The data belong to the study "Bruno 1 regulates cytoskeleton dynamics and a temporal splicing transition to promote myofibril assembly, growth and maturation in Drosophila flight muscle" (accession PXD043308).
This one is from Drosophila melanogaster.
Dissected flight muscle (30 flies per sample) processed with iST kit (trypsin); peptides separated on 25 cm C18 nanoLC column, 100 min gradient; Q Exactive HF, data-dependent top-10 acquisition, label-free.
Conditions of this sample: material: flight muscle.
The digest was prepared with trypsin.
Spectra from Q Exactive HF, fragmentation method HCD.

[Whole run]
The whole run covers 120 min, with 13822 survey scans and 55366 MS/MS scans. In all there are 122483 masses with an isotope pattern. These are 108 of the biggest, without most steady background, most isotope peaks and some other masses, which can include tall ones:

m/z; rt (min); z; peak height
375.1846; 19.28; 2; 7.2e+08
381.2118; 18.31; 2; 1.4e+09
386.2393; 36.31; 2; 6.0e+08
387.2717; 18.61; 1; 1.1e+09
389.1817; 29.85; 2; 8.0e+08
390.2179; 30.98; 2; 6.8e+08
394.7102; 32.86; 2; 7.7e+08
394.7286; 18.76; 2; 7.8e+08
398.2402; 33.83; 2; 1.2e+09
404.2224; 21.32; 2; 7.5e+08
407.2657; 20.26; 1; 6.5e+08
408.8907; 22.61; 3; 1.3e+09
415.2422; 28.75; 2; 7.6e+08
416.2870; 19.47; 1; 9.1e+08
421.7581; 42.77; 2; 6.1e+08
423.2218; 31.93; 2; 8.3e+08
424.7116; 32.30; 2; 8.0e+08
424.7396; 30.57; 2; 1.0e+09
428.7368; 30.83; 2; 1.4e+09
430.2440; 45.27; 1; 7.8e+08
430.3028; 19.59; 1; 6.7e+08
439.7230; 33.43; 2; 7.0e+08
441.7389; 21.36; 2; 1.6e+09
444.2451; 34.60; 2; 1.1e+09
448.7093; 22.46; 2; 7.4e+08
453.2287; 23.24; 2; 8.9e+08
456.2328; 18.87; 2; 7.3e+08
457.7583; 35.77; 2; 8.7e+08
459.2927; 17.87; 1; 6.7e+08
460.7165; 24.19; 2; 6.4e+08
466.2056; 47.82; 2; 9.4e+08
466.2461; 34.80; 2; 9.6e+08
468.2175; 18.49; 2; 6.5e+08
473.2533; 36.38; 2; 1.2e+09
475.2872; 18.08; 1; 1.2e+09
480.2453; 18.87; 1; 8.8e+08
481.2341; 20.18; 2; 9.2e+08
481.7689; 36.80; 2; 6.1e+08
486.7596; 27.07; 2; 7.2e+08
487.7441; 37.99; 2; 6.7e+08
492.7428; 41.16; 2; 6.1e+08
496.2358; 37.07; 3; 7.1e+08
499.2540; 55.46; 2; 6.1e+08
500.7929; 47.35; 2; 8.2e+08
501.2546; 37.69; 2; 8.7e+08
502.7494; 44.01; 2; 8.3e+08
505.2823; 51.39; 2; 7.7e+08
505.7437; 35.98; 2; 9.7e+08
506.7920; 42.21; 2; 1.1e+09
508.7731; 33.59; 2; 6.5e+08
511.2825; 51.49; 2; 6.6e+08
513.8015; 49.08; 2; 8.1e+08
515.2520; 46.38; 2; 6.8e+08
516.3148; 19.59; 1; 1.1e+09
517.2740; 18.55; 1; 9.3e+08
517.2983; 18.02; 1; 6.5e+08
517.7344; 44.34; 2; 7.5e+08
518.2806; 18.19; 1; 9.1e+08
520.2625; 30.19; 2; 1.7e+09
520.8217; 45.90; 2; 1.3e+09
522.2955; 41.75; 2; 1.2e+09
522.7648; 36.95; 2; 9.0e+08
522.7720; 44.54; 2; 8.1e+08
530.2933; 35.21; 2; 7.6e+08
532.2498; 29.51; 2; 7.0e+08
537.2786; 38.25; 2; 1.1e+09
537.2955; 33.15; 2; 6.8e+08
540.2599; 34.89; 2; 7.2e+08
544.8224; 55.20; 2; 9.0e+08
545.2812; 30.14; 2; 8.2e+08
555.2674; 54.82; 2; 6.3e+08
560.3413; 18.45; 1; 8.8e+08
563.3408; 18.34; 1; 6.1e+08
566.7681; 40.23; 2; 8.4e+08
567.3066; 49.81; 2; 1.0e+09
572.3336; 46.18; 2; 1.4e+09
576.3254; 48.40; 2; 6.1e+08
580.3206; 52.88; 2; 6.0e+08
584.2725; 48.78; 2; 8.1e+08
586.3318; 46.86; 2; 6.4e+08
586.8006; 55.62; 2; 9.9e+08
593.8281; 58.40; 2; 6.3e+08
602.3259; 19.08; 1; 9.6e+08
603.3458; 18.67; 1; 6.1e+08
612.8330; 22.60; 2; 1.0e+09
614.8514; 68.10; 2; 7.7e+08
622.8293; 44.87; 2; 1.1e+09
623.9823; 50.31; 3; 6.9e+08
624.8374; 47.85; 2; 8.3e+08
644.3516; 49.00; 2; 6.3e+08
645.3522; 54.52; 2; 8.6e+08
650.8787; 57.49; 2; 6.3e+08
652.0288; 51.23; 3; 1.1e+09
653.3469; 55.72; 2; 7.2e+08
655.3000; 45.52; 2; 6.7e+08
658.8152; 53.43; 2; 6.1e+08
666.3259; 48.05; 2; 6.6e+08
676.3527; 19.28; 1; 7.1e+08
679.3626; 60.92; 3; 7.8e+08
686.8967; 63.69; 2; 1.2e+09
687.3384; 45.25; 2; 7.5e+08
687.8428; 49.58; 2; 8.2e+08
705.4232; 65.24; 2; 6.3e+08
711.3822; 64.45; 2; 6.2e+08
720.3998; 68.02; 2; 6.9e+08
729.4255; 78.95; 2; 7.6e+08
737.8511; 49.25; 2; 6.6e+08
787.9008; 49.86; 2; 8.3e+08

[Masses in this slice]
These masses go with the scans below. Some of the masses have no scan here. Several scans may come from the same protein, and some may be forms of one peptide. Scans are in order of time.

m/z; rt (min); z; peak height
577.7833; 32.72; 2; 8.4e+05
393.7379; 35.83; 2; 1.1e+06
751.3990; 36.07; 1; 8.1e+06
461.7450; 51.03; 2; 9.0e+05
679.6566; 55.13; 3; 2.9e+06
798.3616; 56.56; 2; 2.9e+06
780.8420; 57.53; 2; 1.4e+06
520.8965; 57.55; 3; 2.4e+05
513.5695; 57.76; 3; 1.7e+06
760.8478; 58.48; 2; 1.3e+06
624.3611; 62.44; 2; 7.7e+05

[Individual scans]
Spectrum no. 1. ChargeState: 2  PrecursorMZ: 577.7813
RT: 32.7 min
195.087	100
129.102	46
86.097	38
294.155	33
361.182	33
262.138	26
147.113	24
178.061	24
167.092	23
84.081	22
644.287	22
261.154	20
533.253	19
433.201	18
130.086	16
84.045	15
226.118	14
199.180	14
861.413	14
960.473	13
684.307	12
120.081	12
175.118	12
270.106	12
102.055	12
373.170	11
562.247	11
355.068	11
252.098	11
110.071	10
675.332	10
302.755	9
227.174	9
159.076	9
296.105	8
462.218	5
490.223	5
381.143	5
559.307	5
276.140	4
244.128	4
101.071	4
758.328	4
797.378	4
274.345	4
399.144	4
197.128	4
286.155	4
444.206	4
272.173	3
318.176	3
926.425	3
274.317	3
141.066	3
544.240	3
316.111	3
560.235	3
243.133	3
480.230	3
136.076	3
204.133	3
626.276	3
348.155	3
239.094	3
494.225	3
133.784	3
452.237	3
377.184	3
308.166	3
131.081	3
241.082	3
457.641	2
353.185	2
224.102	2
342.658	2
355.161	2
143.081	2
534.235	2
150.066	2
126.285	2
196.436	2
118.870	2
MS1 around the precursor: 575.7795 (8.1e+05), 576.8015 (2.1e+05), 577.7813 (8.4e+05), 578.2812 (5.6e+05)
Candidate: GHVWIEGDNK
Match confidence: firm, 99%
Peak assignments:
147.113  y1 +K
261.154  y2 +N
433.201  y4 +GD
562.247  y5 +E
675.332  y6 +I
861.413  y7 +W
960.473  y8 +V
195.087  b2 +GH
294.155  b3 +V
480.230  b4 +W
129.102  y1-H2O
130.086  y1-NH3
244.128  y2-NH3
544.240  y5-H2O
276.140  b3-H2O
462.218  b4-H2O
167.092  a2
452.237  a4
243.133  int(IE)
286.155  int(VW)
84.045  imm. E-H2O
84.081  imm. K-NH3
86.097  imm. L/I
102.055  imm. E
110.071  imm. H

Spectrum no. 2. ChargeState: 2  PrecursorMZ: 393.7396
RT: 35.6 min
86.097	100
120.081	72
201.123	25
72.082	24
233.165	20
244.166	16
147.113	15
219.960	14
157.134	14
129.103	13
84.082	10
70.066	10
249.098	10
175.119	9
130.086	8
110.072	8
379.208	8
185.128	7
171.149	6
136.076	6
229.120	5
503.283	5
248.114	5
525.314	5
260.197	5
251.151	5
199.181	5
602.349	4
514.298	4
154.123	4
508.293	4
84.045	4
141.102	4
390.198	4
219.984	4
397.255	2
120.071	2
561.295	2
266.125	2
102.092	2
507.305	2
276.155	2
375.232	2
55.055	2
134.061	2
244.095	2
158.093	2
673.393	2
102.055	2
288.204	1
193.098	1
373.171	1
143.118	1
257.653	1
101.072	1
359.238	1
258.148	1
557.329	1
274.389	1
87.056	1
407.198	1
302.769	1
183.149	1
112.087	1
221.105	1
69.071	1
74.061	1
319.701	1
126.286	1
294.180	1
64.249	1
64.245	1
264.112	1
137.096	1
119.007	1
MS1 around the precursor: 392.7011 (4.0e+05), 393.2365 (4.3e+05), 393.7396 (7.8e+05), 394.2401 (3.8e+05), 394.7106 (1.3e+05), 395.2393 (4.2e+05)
Candidate: LAVLNEK
Match confidence: firm, 99%
Peak assignments:
147.113  y1 +K
276.155  y2 +E
390.198  y3 +N
503.283  y4 +L
602.349  y5 +V
673.393  y6 +A
185.128  b2 +LA
129.103  y1-H2O
130.086  y1-NH3
258.148  y2-H2O
373.171  y3-NH3
157.134  a2
72.082  imm. V
84.045  imm. E-H2O
84.082  imm. K-NH3
86.097  imm. L/I
87.056  imm. N
102.055  imm. E

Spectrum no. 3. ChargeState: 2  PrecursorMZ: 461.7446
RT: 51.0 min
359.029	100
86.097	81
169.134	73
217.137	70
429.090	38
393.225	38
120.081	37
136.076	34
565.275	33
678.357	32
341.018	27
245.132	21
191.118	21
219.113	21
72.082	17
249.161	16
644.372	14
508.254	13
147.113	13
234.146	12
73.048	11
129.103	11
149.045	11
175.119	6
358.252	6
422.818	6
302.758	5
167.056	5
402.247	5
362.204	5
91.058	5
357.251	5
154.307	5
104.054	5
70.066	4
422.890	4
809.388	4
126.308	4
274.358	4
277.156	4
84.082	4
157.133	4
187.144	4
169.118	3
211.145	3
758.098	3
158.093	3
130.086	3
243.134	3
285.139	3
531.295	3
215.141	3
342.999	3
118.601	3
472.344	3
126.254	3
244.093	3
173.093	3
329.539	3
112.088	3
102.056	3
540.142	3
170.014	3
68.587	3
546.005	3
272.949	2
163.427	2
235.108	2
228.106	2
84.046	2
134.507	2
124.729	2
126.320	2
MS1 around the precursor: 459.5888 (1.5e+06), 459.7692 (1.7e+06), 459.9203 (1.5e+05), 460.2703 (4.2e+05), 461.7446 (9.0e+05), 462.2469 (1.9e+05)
Candidate: unidentified

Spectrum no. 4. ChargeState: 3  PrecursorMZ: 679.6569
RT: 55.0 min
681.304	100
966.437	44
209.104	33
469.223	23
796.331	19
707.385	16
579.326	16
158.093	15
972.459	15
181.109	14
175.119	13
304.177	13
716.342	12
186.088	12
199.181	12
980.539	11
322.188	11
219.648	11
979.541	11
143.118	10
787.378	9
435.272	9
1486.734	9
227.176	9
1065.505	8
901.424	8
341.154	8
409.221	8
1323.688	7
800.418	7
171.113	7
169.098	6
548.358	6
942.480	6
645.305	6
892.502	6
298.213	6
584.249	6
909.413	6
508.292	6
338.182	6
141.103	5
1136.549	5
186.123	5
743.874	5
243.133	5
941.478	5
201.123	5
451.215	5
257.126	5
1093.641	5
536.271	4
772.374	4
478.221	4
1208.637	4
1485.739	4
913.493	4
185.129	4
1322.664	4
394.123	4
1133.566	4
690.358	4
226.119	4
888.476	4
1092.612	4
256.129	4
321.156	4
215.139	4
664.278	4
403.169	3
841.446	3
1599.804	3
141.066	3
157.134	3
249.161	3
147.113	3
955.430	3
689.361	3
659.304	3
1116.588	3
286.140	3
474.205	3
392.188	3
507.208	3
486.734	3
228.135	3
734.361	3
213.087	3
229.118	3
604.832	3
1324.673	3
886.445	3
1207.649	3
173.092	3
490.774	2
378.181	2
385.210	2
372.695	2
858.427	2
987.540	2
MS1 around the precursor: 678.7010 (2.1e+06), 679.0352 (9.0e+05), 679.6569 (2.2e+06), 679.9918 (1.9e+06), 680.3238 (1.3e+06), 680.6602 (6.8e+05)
Candidate: NAAGK(cam)C(cam)LEAVGLDPDMYR
Match confidence: fair, 70%
Peak assignments:
175.119  y1 +R
338.182  y2 +Y
469.223  y3 +M
584.249  y4 +D
681.304  y5 +P
341.154  y5^2+
796.331  y6 +D
909.413  y7 +L
966.437  y8 +G
1065.505  y9 +V
1136.549  y10 +A
186.088  b2 +NA
257.126  b3 +A
659.304  b6 +GK(cam)C(cam)
772.374  b7 +L
901.424  b8 +E
451.215  b8^2+
972.459  b9 +A
486.734  b9^2+
536.271  b10^2+ +V
321.156  y2-NH3
664.278  y5-NH3
378.181  b7-NH3^2+
955.430  b9-NH3
478.221  b9-NH3^2+
158.093  a2
143.118  int(AV-CO)
171.113  int(AV)
201.123  int(LD-CO)
213.087  int(DP)
215.139  int(LE-CO)
228.135  int(AVG)
229.118  int(LD)
243.133  int(LE)
286.140  int(GLD)
385.210  int(VGLD)
474.205  int(C(cam)LEA)

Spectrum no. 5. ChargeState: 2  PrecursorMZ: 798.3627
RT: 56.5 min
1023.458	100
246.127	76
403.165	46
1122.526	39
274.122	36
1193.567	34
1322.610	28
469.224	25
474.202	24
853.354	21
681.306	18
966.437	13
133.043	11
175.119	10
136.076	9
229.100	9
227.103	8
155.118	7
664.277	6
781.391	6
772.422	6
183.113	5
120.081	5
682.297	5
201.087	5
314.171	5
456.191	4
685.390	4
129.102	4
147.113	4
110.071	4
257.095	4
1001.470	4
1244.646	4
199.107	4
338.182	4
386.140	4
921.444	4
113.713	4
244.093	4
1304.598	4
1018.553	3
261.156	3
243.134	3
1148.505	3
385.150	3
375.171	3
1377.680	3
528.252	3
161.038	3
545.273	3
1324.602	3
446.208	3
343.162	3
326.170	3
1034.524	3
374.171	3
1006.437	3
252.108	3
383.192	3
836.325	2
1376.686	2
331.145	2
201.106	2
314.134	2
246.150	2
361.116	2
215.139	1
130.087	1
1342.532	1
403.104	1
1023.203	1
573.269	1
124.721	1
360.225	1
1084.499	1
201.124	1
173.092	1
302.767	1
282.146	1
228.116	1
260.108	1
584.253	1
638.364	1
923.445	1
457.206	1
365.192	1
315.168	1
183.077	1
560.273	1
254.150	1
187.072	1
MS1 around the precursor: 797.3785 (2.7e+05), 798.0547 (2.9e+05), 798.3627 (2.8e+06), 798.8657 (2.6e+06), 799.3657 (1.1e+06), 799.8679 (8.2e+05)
Candidate: C(cam)LEAVGLD(cam)PDMYR
Match confidence: good, 90%
Peak assignments:
175.119  y1 +R
338.182  y2 +Y
469.224  y3 +M
584.253  y4 +D
681.306  y5 +P
853.354  y6 +D(cam)
966.437  y7 +L
1023.458  y8 +G
1122.526  y9 +V
1193.567  y10 +A
1322.610  y11 +E
274.122  b2 +C(cam)L
403.165  b3 +E
474.202  b4 +A
573.269  b5 +V
664.277  y5-NH3
836.325  y6-NH3
1006.437  y8-NH3
1304.598  y11-H2O
385.150  b3-H2O
456.191  b4-H2O
133.043  a1
246.127  a2
375.171  a3
446.208  a4
545.273  a5
173.092  int(EA-CO)
183.077  int(EA-H2O)
201.087  int(EA)
215.139  int(LE-CO)
243.134  int(LE)
314.171  int(LEA)
343.162  int(GLD(cam))
383.192  int(LD(cam)P)
136.076  imm. Y

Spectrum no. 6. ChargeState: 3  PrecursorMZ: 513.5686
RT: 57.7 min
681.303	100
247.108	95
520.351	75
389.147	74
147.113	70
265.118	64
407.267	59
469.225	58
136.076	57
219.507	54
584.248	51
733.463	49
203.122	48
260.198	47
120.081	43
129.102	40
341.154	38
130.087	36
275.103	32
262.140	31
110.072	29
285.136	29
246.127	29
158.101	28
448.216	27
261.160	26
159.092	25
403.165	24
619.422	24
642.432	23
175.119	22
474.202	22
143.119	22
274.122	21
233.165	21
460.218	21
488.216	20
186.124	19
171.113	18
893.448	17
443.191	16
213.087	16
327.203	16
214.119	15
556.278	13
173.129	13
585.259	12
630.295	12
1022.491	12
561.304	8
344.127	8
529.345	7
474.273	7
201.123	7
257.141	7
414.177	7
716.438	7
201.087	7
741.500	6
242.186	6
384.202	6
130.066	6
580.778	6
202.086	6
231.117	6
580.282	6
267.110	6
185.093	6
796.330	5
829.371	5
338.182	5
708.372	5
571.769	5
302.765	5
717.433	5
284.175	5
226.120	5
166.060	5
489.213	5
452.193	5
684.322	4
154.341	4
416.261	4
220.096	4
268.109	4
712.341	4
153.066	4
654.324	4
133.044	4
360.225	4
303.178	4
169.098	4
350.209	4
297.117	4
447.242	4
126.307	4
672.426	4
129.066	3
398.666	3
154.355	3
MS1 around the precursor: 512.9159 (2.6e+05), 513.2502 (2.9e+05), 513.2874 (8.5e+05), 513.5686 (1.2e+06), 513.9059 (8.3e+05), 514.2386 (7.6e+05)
Relative to scan 5, this peptide measures about 57.03 Da lighter. The peaks in common include that scan's b2, b3, b4, y1, y2, y3, y4 and y5. Moved by the same mass: that scan's y6 to 796.330.
Candidate: C(cam)LEAVGLDPDMYR
Match confidence: firm, 99%
Peak assignments:
175.119  y1 +R
338.182  y2 +Y
469.225  y3 +M
584.248  y4 +D
681.303  y5 +P
341.154  y5^2+
796.330  y6 +D
398.666  y6^2+
274.122  b2 +C(cam)L
403.165  b3 +E
474.202  b4 +A
630.295  b6 +VG
452.193  y3-NH3
133.044  a1
246.127  a2
344.127  int(PDM)
136.076  imm. Y
Looks chimeric with: MVFHEGQFLWDK, charge 3, m/z 512.92; its peaks: y1 147.113, b2 231.117, y2 262.140, y3 448.216, y4 561.304, y5 708.372, b7 829.371, y7 893.448, y8 1022.491

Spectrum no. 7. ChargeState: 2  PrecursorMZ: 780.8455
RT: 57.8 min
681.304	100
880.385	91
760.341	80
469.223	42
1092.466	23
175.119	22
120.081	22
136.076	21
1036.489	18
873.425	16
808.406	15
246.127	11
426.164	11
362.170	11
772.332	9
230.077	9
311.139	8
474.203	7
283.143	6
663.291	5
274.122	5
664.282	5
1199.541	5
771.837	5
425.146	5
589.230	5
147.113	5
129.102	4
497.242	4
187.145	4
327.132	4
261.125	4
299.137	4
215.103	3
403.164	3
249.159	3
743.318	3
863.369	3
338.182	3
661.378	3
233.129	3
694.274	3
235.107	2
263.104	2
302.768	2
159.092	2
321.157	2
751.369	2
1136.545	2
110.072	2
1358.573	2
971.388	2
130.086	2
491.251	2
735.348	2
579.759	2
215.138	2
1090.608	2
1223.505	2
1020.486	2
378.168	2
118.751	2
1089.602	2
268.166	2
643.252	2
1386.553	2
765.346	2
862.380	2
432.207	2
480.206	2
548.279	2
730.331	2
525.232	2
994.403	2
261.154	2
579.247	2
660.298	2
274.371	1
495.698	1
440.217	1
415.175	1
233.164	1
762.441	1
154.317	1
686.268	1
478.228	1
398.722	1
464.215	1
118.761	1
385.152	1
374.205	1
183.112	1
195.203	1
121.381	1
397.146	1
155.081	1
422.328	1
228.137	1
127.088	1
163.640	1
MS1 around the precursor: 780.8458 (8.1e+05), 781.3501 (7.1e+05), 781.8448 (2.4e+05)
Relative to scan 6, the neutral mass is about 21.99 Da heavier. The peaks in common include scan 6's b2, y1, y2, y3 and y5. Moved by the same mass: that scan's b3 to 425.146.
Candidate: C(cam)LEAVGLDPDMYR with a sodium ion in place of a proton (+21.982 Da) (unlocalised)
Match confidence: good, 90%
Peak assignments:
175.119  y1 +R
338.182  y2 +Y
469.223  y3 +M
681.304  y5 +PD
1136.545  y10
274.122  b2 +C(cam)L
425.146  b3 +E(na)
880.385  b8
1092.466  b10 +PD
1223.505  b11 +M
321.157  y2-NH3
663.291  y5-H2O
664.282  y5-NH3
862.380  b8-H2O
246.127  a2
771.837  prec-H2O^2+
772.332  prec-NH3^2+
136.076  imm. Y

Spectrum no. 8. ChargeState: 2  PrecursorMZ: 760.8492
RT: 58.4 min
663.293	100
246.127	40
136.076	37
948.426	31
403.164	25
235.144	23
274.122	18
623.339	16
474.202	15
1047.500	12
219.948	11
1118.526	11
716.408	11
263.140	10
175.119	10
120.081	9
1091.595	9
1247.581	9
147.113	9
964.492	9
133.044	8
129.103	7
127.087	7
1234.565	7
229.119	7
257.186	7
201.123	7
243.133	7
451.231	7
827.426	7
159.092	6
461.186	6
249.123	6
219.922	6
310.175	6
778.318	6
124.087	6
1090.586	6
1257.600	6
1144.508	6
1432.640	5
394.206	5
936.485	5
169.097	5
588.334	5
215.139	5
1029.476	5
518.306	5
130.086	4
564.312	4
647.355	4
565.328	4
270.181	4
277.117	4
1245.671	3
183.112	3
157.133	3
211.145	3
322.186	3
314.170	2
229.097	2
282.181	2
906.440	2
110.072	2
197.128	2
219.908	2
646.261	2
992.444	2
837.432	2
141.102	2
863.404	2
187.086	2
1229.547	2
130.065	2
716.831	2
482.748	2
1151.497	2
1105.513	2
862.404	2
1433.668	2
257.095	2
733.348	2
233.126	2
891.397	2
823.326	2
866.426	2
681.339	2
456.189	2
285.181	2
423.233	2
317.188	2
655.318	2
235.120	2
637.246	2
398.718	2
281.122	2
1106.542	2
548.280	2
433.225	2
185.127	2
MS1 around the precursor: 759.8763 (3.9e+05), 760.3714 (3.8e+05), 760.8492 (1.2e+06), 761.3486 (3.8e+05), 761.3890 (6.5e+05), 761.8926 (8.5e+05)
Compared with scan 6, this peptide measures about 18.00 Da lighter. Recurring here: that scan's b2, b3, b4 and y1. Moved by the same mass: scan 6's y5 to 663.293, y6 to 778.318.
Candidate: C(cam)LEAVGLDPD(-h2o)MYR
Match confidence: fair, 80%
Peak assignments:
175.119  y1 +R
663.293  y5
778.318  y6 +D
891.397  y7 +L
948.426  y8 +G
1047.500  y9 +V
1118.526  y10 +A
1247.581  y11 +E
274.122  b2 +C(cam)L
403.164  b3 +E
474.202  b4 +A
646.261  y5-NH3
1029.476  y9-H2O
456.189  b4-H2O
133.044  a1
246.127  a2
201.123  int(LD-CO)
215.139  int(LE-CO)
229.119  int(LD)
243.133  int(LE)
270.181  int(VGL)
314.170  int(LEA)
136.076  imm. Y

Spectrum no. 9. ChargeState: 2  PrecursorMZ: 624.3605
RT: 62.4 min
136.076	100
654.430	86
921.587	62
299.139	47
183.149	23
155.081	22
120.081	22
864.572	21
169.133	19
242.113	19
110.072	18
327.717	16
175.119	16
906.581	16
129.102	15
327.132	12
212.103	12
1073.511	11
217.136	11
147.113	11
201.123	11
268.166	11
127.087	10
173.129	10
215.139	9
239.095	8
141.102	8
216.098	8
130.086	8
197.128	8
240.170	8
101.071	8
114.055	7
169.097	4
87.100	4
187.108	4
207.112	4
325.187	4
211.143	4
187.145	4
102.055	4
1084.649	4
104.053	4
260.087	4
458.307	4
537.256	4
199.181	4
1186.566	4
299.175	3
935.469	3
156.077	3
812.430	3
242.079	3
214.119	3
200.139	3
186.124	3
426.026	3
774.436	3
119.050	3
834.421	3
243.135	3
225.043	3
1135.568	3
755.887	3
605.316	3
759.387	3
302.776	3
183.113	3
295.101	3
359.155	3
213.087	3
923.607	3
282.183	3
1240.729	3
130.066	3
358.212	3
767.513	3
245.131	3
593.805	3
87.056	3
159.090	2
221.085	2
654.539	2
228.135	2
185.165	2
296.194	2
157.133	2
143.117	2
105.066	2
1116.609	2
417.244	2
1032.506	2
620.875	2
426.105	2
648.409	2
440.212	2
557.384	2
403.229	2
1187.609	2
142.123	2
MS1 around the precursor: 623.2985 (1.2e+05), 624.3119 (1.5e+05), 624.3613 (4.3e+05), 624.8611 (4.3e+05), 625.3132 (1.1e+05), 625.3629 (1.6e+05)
Candidate: YYGPIPVGLIR
Match confidence: firm, 99%
Peak assignments:
175.119  y1 +R
458.307  y4 +GLI
654.430  y6 +PV
327.717  y6^2+
767.513  y7 +I
864.572  y8 +P
921.587  y9 +G
1084.649  y10 +Y
327.132  b2 +YY
299.139  a2
127.087  int(GP-CO)
155.081  int(GP)
169.133  int(PV-CO)
183.149  int(PI-CO)
197.128  int(PV)
211.143  int(PI)
268.166  int(GPI)
136.076  imm. Y

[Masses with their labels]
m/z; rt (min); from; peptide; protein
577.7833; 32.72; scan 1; GHVWIEGDNK; Mitochondrial inner membrane protease subunit (B3DML2)
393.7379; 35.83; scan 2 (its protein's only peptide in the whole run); LAVLNEK; HSPC300 (rests on one peptide)
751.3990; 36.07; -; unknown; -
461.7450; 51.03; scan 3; unknown; -
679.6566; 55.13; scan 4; NAAGK(cam)C(cam)LEAVGLDPDMYR (uncertain); Mhc, if the peptide is right
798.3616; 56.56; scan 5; C(cam)LEAVGLD(cam)PDMYR; Mhc
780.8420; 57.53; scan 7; C(cam)LEAVGLDPDMYR + a sodium ion in place of a proton (+21.982 Da) (site open); Mhc
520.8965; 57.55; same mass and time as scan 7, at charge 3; C(cam)LEAVGLDPDMYR with a sodium ion in place of a proton (+21.982 Da) (unlocalised); Mhc
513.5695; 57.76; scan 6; C(cam)LEAVGLDPDMYR; Mhc
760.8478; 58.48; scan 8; C(cam)LEAVGLDPD(-h2o)MYR (uncertain); Mhc, if the peptide is right
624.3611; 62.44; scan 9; YYGPIPVGLIR; Mitochondrial inner membrane protease subunit (B3DML2)

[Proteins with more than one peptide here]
- Scans 1 and 9: 2 peptides of Mitochondrial inner membrane protease subunit (CG9240-RA, B3DML2). These scans cover residues 170-179 and 187-197 of its 213 residues.